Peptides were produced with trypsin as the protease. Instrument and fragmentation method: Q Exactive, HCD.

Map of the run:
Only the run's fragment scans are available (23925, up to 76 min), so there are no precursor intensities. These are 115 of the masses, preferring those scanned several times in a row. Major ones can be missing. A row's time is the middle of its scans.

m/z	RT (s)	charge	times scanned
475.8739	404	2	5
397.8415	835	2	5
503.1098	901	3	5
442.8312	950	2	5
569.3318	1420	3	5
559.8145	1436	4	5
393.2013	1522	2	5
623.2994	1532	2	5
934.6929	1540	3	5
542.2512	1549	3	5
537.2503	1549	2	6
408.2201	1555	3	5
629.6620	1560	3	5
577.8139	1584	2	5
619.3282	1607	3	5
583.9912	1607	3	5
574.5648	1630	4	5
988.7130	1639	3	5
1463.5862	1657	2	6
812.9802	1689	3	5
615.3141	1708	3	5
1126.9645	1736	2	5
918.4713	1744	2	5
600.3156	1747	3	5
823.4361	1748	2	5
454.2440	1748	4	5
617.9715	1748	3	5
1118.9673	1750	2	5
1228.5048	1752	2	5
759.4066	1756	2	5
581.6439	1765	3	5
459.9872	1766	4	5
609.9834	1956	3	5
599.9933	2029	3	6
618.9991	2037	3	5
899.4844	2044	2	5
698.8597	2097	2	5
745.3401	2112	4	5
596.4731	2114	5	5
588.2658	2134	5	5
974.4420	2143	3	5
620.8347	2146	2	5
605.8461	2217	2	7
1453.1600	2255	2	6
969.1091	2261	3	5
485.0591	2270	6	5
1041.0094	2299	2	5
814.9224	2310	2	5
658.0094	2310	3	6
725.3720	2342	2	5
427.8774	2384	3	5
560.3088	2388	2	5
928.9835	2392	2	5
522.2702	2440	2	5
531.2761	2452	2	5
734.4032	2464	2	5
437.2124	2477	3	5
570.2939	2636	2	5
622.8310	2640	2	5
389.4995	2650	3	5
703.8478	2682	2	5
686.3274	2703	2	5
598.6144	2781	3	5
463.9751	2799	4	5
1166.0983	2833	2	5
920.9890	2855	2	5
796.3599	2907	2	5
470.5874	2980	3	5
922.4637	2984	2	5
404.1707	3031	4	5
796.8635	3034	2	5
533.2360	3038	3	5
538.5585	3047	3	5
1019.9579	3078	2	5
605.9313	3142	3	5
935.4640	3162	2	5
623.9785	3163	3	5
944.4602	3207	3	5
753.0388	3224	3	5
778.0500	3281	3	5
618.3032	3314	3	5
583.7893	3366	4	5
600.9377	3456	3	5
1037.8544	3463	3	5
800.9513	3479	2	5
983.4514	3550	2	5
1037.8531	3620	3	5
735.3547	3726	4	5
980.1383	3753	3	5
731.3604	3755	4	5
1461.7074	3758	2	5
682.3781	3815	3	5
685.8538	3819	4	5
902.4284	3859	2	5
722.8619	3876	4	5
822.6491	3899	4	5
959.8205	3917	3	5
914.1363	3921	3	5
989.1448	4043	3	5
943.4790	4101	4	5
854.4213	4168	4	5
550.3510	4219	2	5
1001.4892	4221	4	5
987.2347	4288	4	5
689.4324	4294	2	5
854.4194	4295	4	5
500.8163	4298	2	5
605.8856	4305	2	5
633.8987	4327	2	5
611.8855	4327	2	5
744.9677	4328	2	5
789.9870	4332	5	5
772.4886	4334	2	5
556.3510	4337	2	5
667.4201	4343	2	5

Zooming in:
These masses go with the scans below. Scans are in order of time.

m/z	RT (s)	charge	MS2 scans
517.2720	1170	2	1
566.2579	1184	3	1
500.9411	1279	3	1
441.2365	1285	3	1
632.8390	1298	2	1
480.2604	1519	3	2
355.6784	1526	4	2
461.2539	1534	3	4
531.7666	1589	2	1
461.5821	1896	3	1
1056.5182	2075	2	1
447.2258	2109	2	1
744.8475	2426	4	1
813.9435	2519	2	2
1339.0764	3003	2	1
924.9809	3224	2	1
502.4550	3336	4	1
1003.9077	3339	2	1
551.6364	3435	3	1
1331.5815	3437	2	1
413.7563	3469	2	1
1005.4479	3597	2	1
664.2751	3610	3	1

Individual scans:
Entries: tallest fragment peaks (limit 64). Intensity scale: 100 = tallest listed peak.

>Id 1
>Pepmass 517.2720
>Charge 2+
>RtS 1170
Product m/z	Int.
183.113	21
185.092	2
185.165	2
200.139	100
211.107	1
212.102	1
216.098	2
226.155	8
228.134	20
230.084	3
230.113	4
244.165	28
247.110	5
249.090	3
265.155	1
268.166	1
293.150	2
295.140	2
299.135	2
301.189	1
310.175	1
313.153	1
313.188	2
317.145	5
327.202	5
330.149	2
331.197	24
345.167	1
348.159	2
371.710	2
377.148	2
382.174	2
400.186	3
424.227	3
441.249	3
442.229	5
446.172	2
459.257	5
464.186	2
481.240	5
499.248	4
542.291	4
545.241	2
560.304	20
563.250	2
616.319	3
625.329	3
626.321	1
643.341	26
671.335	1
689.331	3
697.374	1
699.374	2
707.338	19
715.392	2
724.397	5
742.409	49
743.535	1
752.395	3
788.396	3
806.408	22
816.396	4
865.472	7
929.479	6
Peak identities:
185.092 internal-SP
200.139 a2+
211.107 b2-NH3+
212.102 internal-TQ-H2O
216.098 internal-QS
226.155 y2-H2O+
228.134 b2+
230.113 internal-TQ
244.165 y2+
247.110 internal-VM[Oxidation]
249.090 internal-M[Oxidation]T
295.140 internal-QSP-H2O
299.135 internal-TQS-H2O
310.175 b3-NH3+
313.153 internal-QSP
313.188 y3-H2O+
317.145 internal-TQS
327.202 b3+
330.149 internal-VM[Oxidation]T-H2O
331.197 y3+
345.167 y6-H2O++
348.159 internal-VM[Oxidation]T
377.148 internal-M[Oxidation]TQ
441.249 y4-H2O+
442.229 y4-NH3+
459.257 y4+
542.291 y5-H2O+
560.304 y5+
643.341 y6-CH4SO+
689.331 y6-H2O+
707.338 y6+
742.409 y7-CH4SO+
788.396 y7-H2O+
806.408 y7+
Leading candidate: NIVM[Oxidation]TQSPK
Confidence: firm

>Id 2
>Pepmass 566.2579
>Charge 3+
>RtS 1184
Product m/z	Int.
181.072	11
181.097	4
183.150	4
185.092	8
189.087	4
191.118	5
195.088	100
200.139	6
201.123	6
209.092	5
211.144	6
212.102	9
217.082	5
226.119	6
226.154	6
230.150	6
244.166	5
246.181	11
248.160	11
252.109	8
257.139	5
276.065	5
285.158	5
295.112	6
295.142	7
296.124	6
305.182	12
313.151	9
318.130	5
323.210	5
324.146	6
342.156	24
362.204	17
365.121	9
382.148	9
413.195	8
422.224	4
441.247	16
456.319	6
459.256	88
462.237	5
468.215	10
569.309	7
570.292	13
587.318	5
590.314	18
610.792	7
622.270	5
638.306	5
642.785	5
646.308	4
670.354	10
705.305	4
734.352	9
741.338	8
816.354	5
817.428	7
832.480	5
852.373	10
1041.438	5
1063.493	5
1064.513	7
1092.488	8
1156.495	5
Peak identities:
195.088 b2+
200.139 internal-AK
212.102 internal-PGG
226.119 internal-QP
230.150 y2-H2O+
248.160 y2+
276.065 internal-DC[Carbamidomethyl]
285.158 y6-H2O++
295.112 internal-FM[Oxidation]
305.182 y3+
313.151 internal-PGGT
324.146 b3-H2O+
342.156 b3+
362.204 y4+
413.195 b4+
441.247 y5-H2O+
459.256 y5+
462.237 internal-FAKD
569.309 y6-H2O+
570.292 y6-NH3+
587.318 y6+
610.792 y11-CH4SO++
638.306 b6-H2O+
642.785 y11++
670.354 y7-CH4SO+
734.352 y7+
816.354 b7+
1041.438 y9+
1156.495 y10+
Leading candidate: GHFAKDC[Carbamidomethyl]FM[Oxidation]QPGGTK
Confidence: firm

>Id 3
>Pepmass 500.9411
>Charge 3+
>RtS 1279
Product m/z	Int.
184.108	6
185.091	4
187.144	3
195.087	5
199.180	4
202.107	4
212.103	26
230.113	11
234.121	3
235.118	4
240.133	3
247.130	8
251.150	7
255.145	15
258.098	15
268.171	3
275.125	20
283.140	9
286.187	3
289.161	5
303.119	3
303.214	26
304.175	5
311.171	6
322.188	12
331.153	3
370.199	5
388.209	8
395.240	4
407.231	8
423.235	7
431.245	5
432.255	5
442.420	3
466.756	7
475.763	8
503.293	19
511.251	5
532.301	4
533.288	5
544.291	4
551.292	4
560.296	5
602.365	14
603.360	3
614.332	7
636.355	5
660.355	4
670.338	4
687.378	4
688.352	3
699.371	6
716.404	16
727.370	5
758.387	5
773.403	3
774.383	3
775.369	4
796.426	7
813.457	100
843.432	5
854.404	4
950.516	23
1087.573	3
Peak identities:
212.103 b3-H2O+
230.113 b3+
235.118 internal-HP
247.130 internal-HH-CO
251.150 internal-IH
275.125 internal-HH
283.140 b4-H2O+
286.187 y2-NH3+
303.214 y2+
311.171 internal-PNV
322.188 internal-AIH
388.209 internal-IHH
407.231 y7++
423.235 internal-TAIH
432.255 y3+
466.756 y8-H2O++
475.763 y8++
503.293 y4+
511.251 internal-PNVAE
533.288 b6-H2O+
544.291 y9++
551.292 b6+
602.365 y5+
636.355 y11++
660.355 a7+
670.338 b7-H2O+
688.352 b7+
699.371 y6-NH3+
716.404 y6+
796.426 y7-NH3+
813.457 y7+
950.516 y8+
1087.573 y9+
Leading candidate: GATAIHHPNVAEKR
Confidence: firm

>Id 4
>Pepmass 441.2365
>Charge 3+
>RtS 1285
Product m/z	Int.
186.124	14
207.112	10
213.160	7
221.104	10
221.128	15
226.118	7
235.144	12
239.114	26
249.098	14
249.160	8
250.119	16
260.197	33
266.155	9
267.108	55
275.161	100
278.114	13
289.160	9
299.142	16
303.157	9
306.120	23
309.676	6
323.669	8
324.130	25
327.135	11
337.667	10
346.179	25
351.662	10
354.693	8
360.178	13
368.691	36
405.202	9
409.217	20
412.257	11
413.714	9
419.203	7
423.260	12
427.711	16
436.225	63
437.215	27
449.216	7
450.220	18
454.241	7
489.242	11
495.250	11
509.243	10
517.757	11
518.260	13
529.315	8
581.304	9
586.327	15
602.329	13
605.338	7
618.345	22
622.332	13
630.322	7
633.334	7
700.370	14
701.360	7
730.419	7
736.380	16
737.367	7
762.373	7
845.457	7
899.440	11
Peak identities:
239.114 a2+
249.098 b2-H2O+
260.197 y2+
267.108 b2+
303.157 b5-NH3++
306.120 b3-H2O+
324.130 b3+
360.178 b6-NH3++
368.691 b6++
409.217 a4+
419.203 b4-H2O+
423.260 y3+
437.215 b4+
450.220 b7++
586.327 y4+
622.332 b5+
700.370 y5+
736.380 b6+
899.440 b7+
Leading candidate: HEGLK[Carbamidomethyl]NYYLK
Confidence: good

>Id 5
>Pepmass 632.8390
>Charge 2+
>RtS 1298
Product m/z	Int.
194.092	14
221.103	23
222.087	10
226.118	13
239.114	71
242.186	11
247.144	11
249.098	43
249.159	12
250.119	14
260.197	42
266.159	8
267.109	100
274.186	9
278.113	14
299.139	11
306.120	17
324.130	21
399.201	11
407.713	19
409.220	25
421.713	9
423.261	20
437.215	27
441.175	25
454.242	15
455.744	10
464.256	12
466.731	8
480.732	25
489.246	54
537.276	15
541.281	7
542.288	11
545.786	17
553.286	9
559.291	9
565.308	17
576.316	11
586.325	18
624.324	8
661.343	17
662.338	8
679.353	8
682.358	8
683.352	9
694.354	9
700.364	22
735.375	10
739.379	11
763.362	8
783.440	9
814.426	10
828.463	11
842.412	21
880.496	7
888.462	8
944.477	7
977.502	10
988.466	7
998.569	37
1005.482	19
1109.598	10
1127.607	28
Relative to scan 4, the neutral mass is about 57.02 Da lighter. The peaks in common include scan 4's b2+, b3+, b4+, y2+, y3+, y4+ and y5+. Moved by the same mass, divided by the ion's charge: that scan's b5+ to 565.308, b6+ to 679.353, b7+ to 842.412, b7++ to 421.713.
Peak identities:
239.114 a2+
242.186 y2-H2O+
249.098 b2-H2O+
250.119 internal-NY-CO
260.197 y2+
267.109 b2+
278.113 internal-NY
306.120 b3-H2O+
324.130 b3+
409.220 a4+
421.713 b7++
423.261 y3+
437.215 b4+
441.175 internal-NYY
565.308 b5+
586.325 y4+
624.324 prec-NH3++
661.343 b6-H2O+
679.353 b6+
700.364 y5+
814.426 a7+
828.463 y6+
842.412 b7+
998.569 y8+
1005.482 b8+
1109.598 y9-H2O+
1127.607 y9+
Leading candidate: HEGLKNYYLK
Confidence: firm

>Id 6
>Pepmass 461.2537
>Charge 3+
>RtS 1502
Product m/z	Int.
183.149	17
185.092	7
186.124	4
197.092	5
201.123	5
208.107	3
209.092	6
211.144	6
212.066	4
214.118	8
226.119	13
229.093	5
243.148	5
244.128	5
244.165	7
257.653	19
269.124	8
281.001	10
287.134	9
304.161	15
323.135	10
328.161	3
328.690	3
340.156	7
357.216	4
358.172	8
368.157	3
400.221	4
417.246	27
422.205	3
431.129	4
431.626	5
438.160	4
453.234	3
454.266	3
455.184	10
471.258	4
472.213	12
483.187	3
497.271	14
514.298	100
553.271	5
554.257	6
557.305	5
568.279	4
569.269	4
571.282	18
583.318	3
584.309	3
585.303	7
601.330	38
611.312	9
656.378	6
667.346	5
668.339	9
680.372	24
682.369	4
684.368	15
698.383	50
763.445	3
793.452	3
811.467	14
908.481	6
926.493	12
Peak identities:
183.149 internal-LP-CO
185.092 internal-PS
186.124 a2+
197.092 b2-NH3+
211.144 internal-LP
214.118 b2+
229.093 internal-NN
244.128 internal-KD
257.653 y4++
287.134 y2-NH3+
304.161 y2+
328.161 b3+
358.172 internal-NKD
400.221 y3-NH3+
417.246 y3+
454.266 internal-KDLP
471.258 internal-NKDL
472.213 internal-NNKD
497.271 y4-NH3+
514.298 y4+
553.271 b5-H2O+
554.257 b5-NH3+
571.282 b5+
583.318 y5-H2O+
584.309 y5-NH3+
601.330 y5+
667.346 b6-NH3+
680.372 y6-H2O+
684.368 b6+
698.383 y6+
793.452 y7-H2O+
811.467 y7+
908.481 y8-H2O+
926.493 y8+
Leading candidate: VNNKDLPSPIER
Confidence: firm

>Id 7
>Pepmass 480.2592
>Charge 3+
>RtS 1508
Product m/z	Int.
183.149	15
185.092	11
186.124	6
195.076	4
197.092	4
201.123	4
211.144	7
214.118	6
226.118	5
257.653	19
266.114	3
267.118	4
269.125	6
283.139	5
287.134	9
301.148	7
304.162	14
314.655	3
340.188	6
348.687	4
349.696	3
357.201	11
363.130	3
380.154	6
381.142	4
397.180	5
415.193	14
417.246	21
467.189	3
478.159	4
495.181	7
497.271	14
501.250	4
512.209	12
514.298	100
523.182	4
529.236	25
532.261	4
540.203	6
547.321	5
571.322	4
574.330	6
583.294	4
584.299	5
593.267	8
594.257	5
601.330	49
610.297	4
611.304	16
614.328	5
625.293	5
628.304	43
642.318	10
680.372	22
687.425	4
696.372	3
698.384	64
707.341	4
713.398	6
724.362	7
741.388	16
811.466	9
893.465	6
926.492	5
Compared with scan 6, this peptide measures about 57.02 Da heavier. The peaks in common include scan 6's y2+, y3+, y4+, y4++, y5+, y6+, y7+ and y8+. Moved by the same mass: that scan's b5+ to 628.304, b6+ to 741.388.
Peak identities:
183.149 internal-LP-CO
185.092 internal-PS
186.124 a2+
197.092 b2-NH3+
211.144 internal-LP
214.118 b2+
257.653 y4++
287.134 y2-NH3+
301.148 internal-K[Carbamidomethyl]D
304.162 y2+
314.655 b5++
340.188 internal-PIE
349.696 y6++
415.193 internal-NK[Carbamidomethyl]D
417.246 y3+
497.271 y4-NH3+
514.298 y4+
529.236 internal-NNK[Carbamidomethyl]D
584.299 y5-NH3+
601.330 y5+
610.297 b5-H2O+
628.304 b5+
680.372 y6-H2O+
698.384 y6+
713.398 a6+
724.362 b6-NH3+
741.388 b6+
811.466 y7+
926.492 y8+
Leading candidate: VNNK[Carbamidomethyl]DLPSPIER
Confidence: fair
Alternative assignments: [Carbamidomethyl]-VNNKDLPSPIER (speculative)

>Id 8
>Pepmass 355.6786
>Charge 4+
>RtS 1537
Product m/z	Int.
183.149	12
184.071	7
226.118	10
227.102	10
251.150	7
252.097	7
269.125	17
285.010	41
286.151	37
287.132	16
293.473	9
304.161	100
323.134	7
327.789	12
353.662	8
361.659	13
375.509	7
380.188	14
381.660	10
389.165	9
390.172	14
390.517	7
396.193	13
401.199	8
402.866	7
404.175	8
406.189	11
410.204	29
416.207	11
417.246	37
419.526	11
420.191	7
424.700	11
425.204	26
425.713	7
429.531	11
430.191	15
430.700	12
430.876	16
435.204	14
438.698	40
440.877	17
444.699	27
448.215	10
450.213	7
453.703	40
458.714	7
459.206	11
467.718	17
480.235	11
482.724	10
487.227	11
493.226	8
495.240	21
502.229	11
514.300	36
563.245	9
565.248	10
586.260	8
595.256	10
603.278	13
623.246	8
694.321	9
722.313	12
Relative to scan 6, this peptide measures about 37.95 Da heavier. The peaks in common include that scan's y2+, y3+ and y4+. Moved by the same mass: scan 6's b6+ to 722.313.
Peak identities:
286.151 y2-H2O+
287.132 y2-NH3+
304.161 y2+
361.659 b6++
402.866 y10+++
417.246 y3+
440.877 y11+++
444.699 b8-H2O++
453.703 b8++
482.724 y8++
493.226 b9-H2O++
502.229 b9++
514.300 y4+
694.321 a6+
722.313 b6+
Leading candidate: VNNKDLPSPIER plus a calcium ion in place of two protons (+37.947 Da), site not determined
Confidence: good

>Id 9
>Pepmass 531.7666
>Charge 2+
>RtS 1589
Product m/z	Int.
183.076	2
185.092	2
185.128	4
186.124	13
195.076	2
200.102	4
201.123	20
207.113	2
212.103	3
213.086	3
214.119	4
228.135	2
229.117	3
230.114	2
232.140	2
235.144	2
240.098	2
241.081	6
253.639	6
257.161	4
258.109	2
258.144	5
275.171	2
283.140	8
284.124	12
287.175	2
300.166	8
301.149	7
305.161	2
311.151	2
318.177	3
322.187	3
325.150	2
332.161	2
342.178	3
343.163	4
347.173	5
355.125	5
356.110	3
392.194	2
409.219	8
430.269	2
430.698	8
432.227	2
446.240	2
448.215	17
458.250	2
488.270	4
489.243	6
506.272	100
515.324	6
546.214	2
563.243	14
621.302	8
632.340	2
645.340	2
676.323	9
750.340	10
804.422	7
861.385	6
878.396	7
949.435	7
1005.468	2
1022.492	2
Peak identities:
185.092 internal-PS
185.128 b2+
200.102 internal-AQ
213.086 internal-DP
230.114 internal-QE-CO
240.098 internal-QE-H2O
253.639 y4++
258.109 internal-QE
305.161 y2-NH3+
311.151 y5++
322.187 y2+
332.161 internal-PSF
392.194 y3-NH3+
409.219 y3+
430.698 y7-H2O++
489.243 y4-NH3+
506.272 y4+
621.302 y5+
750.340 y6+
878.396 y7+
949.435 y8+
Leading candidate: LAQEDPSFR
Confidence: firm

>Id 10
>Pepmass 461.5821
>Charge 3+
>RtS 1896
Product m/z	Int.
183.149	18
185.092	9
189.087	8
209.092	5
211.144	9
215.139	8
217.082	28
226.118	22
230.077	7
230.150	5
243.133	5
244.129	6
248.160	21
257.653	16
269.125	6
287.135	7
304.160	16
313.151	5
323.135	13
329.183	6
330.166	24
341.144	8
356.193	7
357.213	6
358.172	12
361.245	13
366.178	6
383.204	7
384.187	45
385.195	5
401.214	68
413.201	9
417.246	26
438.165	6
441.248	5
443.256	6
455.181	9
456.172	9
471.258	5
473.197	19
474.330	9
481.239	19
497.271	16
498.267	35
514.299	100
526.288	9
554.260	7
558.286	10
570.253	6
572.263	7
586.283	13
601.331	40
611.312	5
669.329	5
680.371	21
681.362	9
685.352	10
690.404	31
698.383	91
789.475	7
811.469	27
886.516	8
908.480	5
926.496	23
Relative to scan 6, this peptide measures about 0.99 Da heavier. Shared peaks include scan 6's y2+, y3+, y4+, y4++, y5+, y6+, y7+ and y8+. Shifted by that mass: scan 6's b5+ to 572.263, b6+ to 685.352.
Peak identities:
183.149 internal-LP-CO
185.092 internal-PS
211.144 internal-LP
215.139 internal-IE-CO
230.077 internal-N[Deamidated]N
243.133 internal-IE
244.129 internal-KD
257.653 y4++
287.135 y2-NH3+
304.160 y2+
357.213 internal-KDL
358.172 internal-N[Deamidated]NK
413.201 internal-DLPS
417.246 y3+
471.258 internal-NKDL
473.197 internal-N[Deamidated]NKD
497.271 y4-NH3+
514.299 y4+
554.260 b5-H2O+
572.263 b5+
601.331 y5+
680.371 y6-H2O+
681.362 y6-NH3+
685.352 b6+
698.383 y6+
811.469 y7+
908.480 y8-H2O+
926.496 y8+
Leading candidate: VN[Deamidated]NKDLPSPIER
Confidence: tentative
Alternative assignments: VNN[Deamidated]KDLPSPIER (speculative)

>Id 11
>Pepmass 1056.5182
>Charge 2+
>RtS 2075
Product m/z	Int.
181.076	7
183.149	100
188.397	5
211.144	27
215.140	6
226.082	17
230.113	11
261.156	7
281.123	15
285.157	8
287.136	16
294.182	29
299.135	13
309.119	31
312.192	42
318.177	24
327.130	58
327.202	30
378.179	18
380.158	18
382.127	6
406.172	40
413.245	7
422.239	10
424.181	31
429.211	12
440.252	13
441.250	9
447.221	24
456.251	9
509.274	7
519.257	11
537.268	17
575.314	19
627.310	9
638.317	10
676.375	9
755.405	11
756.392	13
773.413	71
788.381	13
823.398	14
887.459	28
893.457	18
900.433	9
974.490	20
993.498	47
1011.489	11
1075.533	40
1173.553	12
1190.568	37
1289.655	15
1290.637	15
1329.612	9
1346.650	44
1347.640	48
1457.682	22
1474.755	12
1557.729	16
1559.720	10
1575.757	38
Peak identities:
183.149 internal-PI-CO
211.144 internal-PI
215.140 internal-IT
226.082 b3+
230.113 internal-TQ
261.156 y2+
285.157 internal-QGV
287.136 internal-TQG
294.182 internal-TPI-H2O
299.135 a4+
309.119 b4-H2O+
312.192 internal-TPI
318.177 y3+
327.130 b4+
327.202 internal-PTK
406.172 b5-H2O+
424.181 b5+
429.211 y4-H2O+
440.252 internal-PITQ
447.221 y4+
509.274 a6+
519.257 b6-H2O+
537.268 b6+
575.314 y5+
627.310 internal-PTKEGN
638.317 b7+
676.375 y6+
755.405 y7-H2O+
756.392 y7-NH3+
773.413 y7+
788.381 y15++
823.398 b9+
887.459 y8+
893.457 y17++
974.490 y9+
1075.533 y10+
1173.553 y11-NH3+
1190.568 y11+
1289.655 y12+
1329.612 y13-NH3+
1346.650 y13+
1457.682 y14-NH3+
1557.729 y15-H2O+
1575.757 y15+
Leading candidate: AN[Ammonia-loss]GTPITQGVDTSNPTKEGNK
Confidence: fair

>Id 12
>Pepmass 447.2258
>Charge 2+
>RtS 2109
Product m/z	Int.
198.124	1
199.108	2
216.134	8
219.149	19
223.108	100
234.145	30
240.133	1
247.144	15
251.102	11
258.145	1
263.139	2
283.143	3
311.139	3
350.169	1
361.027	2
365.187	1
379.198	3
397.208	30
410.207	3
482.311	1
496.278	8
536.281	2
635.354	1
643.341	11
Peak identities:
216.134 y2-H2O+
219.149 internal-FV-CO
223.108 a2+
234.145 y2+
247.144 internal-FV
251.102 b2+
263.139 internal-VY
283.143 internal-YF-CO
311.139 internal-YF
350.169 internal-VYS
379.198 y3-H2O+
397.208 y3+
410.207 internal-YFV
496.278 y4+
643.341 y5+
Leading candidate: SYFVYSK
Confidence: firm

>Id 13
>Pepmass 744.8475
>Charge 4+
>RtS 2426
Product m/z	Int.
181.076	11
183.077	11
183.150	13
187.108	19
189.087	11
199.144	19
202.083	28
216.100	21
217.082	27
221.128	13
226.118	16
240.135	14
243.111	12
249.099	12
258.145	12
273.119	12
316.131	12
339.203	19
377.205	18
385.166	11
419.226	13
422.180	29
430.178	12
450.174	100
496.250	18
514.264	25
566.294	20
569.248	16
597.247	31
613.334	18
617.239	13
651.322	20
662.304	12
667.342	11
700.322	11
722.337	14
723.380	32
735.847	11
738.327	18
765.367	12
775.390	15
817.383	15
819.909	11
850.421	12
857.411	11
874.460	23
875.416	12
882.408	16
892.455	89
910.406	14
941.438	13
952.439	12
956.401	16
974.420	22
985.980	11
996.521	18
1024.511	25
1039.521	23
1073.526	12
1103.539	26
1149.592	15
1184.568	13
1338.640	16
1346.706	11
Peak identities: none
Leading candidate: no reliable match

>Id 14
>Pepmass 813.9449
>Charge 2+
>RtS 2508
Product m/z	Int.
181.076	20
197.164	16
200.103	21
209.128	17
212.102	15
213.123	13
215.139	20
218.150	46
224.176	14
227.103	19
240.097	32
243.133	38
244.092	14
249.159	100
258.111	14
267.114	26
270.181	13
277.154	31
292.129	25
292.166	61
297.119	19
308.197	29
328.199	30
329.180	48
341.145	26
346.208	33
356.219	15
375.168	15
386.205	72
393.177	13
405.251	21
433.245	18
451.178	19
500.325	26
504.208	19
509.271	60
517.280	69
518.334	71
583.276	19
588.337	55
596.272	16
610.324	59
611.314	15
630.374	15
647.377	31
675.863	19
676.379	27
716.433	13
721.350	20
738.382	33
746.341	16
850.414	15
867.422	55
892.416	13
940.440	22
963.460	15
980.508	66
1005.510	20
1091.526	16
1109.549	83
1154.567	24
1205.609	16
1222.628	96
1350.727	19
Peak identities:
200.103 internal-QA
215.139 internal-LE-CO
218.150 y2+
243.133 internal-LE
249.159 a2+
277.154 b2+
292.129 internal-YQ
292.166 internal-YK
328.199 y3-H2O+
329.180 y3-NH3+
346.208 y3+
356.219 internal-LEL
375.168 internal-QTY-H2O
393.177 internal-QTY
405.251 b3+
500.325 b4-H2O+
509.271 y4+
518.334 b4+
610.324 y5+
647.377 b5+
675.863 y11++
721.350 y6-NH3+
738.382 y6+
867.422 y7+
980.508 y8+
1091.526 y9-H2O+
1109.549 y9+
1205.609 y10-NH3+
1222.628 y10+
1350.727 y11+
Leading candidate: LYKLELEQTYQAK
Confidence: firm

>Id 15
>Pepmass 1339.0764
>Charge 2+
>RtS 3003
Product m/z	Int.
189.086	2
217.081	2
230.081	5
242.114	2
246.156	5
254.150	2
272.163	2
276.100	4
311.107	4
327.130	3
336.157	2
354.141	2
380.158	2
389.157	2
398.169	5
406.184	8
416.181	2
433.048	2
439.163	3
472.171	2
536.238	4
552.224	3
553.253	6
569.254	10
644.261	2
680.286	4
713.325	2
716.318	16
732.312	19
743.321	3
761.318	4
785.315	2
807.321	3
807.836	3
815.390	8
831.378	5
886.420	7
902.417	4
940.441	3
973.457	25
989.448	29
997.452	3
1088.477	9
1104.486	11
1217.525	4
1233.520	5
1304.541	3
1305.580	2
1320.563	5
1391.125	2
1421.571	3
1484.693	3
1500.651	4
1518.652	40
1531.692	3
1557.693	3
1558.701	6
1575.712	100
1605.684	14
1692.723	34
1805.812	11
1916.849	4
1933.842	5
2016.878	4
Peak identities:
189.086 internal-ST
217.081 internal-SE
246.156 y2+
276.100 internal-M[Oxidation]Q
311.107 internal-YM[Oxidation]
336.157 internal-TAY
389.157 y3-NH3+
406.184 y3+
416.181 b5-H2O+
439.163 internal-YM[Oxidation]Q
552.224 y4-NH3+
569.254 y4+
680.286 b7-CH4SO+
732.312 y5+
831.378 y6+
902.417 y7+
989.448 y8+
1104.486 y9+
1233.520 y10+
1320.563 y11+
1500.651 y13-H2O+
1518.652 y13+
1605.684 y14+
1692.723 y15+
1805.812 y16+
1916.849 y17-NH3+
1933.842 y17+
Leading candidate: SSSTAYM[Oxidation]QLSSPTSEDSAVYYC[Carbamidomethyl]AR
Confidence: firm

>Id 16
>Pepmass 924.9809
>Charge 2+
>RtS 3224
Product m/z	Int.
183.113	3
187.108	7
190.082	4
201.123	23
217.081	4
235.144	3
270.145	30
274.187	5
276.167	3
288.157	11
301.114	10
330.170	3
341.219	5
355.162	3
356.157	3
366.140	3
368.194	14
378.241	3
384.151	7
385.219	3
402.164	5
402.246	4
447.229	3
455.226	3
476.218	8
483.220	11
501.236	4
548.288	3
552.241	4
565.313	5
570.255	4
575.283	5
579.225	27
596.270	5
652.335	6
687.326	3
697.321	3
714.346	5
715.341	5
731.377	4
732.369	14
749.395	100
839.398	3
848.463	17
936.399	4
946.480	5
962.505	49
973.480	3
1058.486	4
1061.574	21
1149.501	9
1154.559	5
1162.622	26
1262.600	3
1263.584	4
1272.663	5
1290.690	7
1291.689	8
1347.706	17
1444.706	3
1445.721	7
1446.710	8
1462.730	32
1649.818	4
Peak identities:
183.113 b2-H2O+
187.108 internal-SV
201.123 b2+
270.145 b3-H2O+
274.187 y2+
288.157 b3+
301.114 internal-N[Deamidated]GQ
385.219 y3-NH3+
402.164 internal-N[Deamidated]GQT
402.246 y3+
476.218 internal-PSYQ
548.288 y4-NH3+
565.313 y4+
575.283 internal-PSYQV
652.335 y5+
687.326 b7+
731.377 y6-H2O+
732.369 y6-NH3+
749.395 y6+
848.463 y7+
962.505 y8+
1061.574 y9+
1162.622 y10+
1272.663 y11-H2O+
1290.690 y11+
1291.689 y11+ isotope
1347.706 y12+
1462.730 y13+
Leading candidate: SISVN[Deamidated]GQTVNVPSYQVR
Confidence: firm

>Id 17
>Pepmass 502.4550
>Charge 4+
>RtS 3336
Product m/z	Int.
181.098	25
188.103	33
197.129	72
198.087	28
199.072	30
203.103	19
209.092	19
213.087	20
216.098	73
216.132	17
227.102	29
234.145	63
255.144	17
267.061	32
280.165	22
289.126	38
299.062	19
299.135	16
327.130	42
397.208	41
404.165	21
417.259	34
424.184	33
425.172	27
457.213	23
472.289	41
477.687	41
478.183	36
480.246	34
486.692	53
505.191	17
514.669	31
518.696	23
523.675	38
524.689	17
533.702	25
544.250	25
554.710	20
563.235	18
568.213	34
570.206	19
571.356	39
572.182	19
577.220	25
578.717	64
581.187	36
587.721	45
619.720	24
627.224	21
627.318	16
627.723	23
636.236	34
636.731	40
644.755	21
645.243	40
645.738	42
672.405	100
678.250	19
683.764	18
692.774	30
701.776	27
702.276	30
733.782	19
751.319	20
Peak identities:
188.103 a2+
198.087 b2-H2O+
199.072 b2-NH3+
216.098 b2+
216.132 y2-H2O+
234.145 y2+
327.130 b3-H2O+
397.208 y3+
424.184 b4-H2O+
480.246 y4-CH4SO+
587.721 y10-CH4SO++
619.720 y10++
627.318 y5-CH4SO+
701.776 y12-CH4SO++
702.276 y12-CH4SO++ isotope
733.782 y12++
Leading candidate: NTEPVLDSDGSYFM[Oxidation]YSK + a calcium ion in place of two protons (+37.947 Da) (site open)
Confidence: tentative

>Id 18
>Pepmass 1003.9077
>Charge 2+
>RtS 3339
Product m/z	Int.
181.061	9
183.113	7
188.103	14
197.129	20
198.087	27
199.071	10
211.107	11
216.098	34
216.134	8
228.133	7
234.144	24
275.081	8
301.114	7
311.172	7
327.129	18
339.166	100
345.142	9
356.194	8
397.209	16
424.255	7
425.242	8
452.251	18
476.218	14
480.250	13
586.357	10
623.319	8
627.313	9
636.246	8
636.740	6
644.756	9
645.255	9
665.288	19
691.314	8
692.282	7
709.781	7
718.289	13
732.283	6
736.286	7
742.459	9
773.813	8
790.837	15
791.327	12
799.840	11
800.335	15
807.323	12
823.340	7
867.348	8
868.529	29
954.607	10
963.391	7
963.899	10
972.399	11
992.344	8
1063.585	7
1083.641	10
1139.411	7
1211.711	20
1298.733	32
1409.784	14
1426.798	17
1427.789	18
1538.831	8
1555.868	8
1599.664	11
Peak identities:
188.103 a2+
198.087 b2-H2O+
199.071 b2-NH3+
216.098 b2+
216.134 y2-H2O+
234.144 y2+
397.209 y3+
627.313 y5-CH4SO+
691.314 y5+
692.282 b6+
807.323 b7+
992.344 b9-NH3+
Leading candidate: NTEPVLDSDGSYFM[Oxidation]YSK plus a calcium ion in place of two protons (+37.947 Da), site not determined
Confidence: tentative

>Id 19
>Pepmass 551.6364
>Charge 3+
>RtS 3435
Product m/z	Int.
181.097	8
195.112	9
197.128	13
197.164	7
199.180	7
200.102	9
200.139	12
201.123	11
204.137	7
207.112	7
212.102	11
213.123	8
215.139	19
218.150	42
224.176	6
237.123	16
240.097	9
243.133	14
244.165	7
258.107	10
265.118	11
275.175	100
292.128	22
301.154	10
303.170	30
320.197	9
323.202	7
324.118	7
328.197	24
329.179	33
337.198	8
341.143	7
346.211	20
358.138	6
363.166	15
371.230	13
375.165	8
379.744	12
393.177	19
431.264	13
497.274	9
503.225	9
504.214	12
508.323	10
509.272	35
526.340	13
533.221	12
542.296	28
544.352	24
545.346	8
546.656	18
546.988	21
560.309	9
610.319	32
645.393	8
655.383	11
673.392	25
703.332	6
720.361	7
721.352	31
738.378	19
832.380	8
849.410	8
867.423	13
Compared with scan 14, this peptide measures about 26.01 Da heavier. Shared peaks include scan 14's y2+, y3+, y4+, y5+, y6+ and y7+. Shifted by that mass: scan 14's b2+ to 303.170, b3+ to 431.264, b4+ to 544.352, b5+ to 673.392.
Peak identities:
200.102 internal-QA
200.139 y2-H2O+
201.123 y2-NH3+
215.139 internal-LE-CO
218.150 y2+
237.123 internal-TY-CO
240.097 internal-EQ-H2O
243.133 internal-LE
258.107 internal-EQ
265.118 internal-TY
275.175 a2+
292.128 internal-YQ
303.170 b2+
328.197 b5-H2O++
329.179 y3-NH3+
337.198 b5++
346.211 y3+
363.166 internal-YQA
371.230 internal-KLE
375.165 internal-QTY-H2O
393.177 internal-QTY
431.264 b3+
509.272 y4+
526.340 b4-H2O+
544.352 b4+
610.319 y5+
645.393 a5+
655.383 b5-H2O+
673.392 b5+
720.361 y6-H2O+
721.352 y6-NH3+
738.378 y6+
849.410 y7-H2O+
867.423 y7+
Leading candidate: [Delta:H(2)C(2)]-LYKLELEQTYQAK
Confidence: good

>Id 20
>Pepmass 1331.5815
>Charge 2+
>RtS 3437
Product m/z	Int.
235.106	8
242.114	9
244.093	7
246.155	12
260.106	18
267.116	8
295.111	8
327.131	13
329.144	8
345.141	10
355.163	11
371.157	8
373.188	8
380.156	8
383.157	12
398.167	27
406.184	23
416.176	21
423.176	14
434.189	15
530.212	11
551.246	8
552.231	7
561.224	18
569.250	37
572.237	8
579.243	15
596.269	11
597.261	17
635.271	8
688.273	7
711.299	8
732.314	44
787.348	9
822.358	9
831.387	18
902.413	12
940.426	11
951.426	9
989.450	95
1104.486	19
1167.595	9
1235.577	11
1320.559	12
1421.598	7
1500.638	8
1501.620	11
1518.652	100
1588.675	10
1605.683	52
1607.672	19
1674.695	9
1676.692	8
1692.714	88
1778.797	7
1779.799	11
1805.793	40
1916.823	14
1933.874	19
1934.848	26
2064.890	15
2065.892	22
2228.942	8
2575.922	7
Peak identities:
235.106 internal-AY
244.093 b3-H2O+
246.155 y2+
260.106 internal-MQ
267.116 internal-YM-CO
295.111 internal-YM
345.141 b4-H2O+
373.188 internal-MQL
406.184 y3+
416.176 b5-H2O+
434.189 b5+
530.212 internal-PTSED
552.231 y4-NH3+
569.250 y4+
579.243 b6-H2O+
597.261 b6+
711.299 y12++
732.314 y5+
831.387 y6+
902.413 y7+
951.426 b9-H2O+
989.450 y8+
1104.486 y9+
1320.559 y11+
1421.598 y12+
1500.638 y13-H2O+
1501.620 y13-NH3+
1518.652 y13+
1588.675 y14-NH3+
1605.683 y14+
1674.695 y15-H2O+
1692.714 y15+
1805.793 y16+
1916.823 y17-NH3+
1933.874 y17+
2064.890 y18+
2065.892 y18+ isotope
Leading candidate: SSSTAYMQLSSPTSEDSAVYYC[Carbamidomethyl]AR selected as M+1
Confidence: firm

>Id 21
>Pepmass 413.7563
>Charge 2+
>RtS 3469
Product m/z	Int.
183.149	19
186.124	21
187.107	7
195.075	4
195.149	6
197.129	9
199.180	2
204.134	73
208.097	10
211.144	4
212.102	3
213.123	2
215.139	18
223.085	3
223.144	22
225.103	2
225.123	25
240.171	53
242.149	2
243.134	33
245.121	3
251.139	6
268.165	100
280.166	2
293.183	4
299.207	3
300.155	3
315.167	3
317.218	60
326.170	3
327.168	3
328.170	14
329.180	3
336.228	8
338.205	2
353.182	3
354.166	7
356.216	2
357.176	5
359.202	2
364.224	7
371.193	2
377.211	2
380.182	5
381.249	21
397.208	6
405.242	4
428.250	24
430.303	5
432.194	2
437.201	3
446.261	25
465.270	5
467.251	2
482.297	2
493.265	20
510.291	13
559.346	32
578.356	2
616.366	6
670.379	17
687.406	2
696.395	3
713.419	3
Peak identities:
183.149 a2+
186.124 y2-H2O+
187.107 y2-NH3+
204.134 y2+
211.144 b2+
268.165 internal-PIG
299.207 y3-H2O+
300.155 internal-IGE
317.218 y3+
357.176 internal-GEIG
381.249 b4+
397.208 internal-PIGE
405.242 prec-NH3++
428.250 y4-H2O+
446.261 y4+
482.297 a5+
510.291 b5+
616.366 y6+
696.395 y7-NH3+
713.419 y7+
Leading candidate: LPIGEIGK
Confidence: tentative
Alternative assignments: LPGIEIGK (tentative)

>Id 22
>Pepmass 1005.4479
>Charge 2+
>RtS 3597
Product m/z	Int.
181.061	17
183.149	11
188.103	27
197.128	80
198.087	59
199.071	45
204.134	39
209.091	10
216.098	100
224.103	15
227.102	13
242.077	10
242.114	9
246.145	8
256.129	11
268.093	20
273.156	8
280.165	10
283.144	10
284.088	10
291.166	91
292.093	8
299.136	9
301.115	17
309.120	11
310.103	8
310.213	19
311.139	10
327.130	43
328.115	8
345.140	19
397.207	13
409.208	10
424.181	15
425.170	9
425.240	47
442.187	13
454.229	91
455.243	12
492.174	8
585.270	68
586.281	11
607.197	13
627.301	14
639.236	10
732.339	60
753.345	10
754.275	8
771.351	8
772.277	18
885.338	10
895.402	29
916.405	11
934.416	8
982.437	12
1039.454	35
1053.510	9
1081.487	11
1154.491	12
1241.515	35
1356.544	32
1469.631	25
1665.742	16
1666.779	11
Peak identities: none
Leading candidate: unknown

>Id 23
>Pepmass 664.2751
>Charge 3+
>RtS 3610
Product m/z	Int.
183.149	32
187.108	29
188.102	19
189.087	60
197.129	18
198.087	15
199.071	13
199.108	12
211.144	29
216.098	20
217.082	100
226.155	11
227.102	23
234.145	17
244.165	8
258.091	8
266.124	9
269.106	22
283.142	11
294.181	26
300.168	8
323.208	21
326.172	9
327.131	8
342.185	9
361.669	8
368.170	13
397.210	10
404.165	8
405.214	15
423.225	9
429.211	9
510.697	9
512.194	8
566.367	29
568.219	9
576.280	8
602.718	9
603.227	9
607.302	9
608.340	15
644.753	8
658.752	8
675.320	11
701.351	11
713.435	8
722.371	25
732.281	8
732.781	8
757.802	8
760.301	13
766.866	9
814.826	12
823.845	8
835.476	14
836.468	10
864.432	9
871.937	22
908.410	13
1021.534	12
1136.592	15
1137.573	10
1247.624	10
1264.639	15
Peak identities:
188.102 a2+
198.087 b2-H2O+
199.071 b2-NH3+
199.108 y3++
216.098 b2+
234.145 y2+
327.131 b3-H2O+
397.210 y3+
568.219 y9++
602.718 y10-H2O++
675.320 y5+
823.845 y14++
Leading candidate: NTEPVLDSDGSYFMYSK with a potassium ion in place of a proton (+37.956 Da) (unlocalised)
Confidence: tentative

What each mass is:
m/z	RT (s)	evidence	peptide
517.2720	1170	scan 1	NIVM[Oxidation]TQSPK
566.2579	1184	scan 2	GHFAKDC[Carbamidomethyl]FM[Oxidation]QPGGTK
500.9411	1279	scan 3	GATAIHHPNVAEKR
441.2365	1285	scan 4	HEGLK[Carbamidomethyl]NYYLK
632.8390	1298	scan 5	HEGLKNYYLK
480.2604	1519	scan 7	VNNK[Carbamidomethyl]DLPSPIER (uncertain)
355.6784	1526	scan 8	VNNKDLPSPIER plus a calcium ion in place of two protons (+37.947 Da), site not determined
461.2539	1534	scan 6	VNNKDLPSPIER
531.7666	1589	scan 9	LAQEDPSFR
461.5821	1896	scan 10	VN[Deamidated]NKDLPSPIER (site uncertain)
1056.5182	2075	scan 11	AN[Ammonia-loss]GTPITQGVDTSNPTKEGNK (uncertain)
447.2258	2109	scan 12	SYFVYSK
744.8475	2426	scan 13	no label
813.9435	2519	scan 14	LYKLELEQTYQAK
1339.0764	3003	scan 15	SSSTAYM[Oxidation]QLSSPTSEDSAVYYC[Carbamidomethyl]AR
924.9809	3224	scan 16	SISVN[Deamidated]GQTVNVPSYQVR
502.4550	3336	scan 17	NTEPVLDSDGSYFM[Oxidation]YSK with a calcium ion in place of two protons (+37.947 Da); the site is not settled (only a guess)
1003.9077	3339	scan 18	NTEPVLDSDGSYFM[Oxidation]YSK with a calcium ion in place of two protons (+37.947 Da); the site is not settled (only a guess)
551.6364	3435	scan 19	[Delta:H(2)C(2)]-LYKLELEQTYQAK
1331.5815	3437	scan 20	SSSTAYMQLSSPTSEDSAVYYC[Carbamidomethyl]AR selected as M+1
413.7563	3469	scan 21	LPIGEIGK (uncertain)
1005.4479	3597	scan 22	no label
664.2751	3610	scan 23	NTEPVLDSDGSYFMYSK with a potassium ion in place of a proton (+37.956 Da); the site is not settled (only a guess)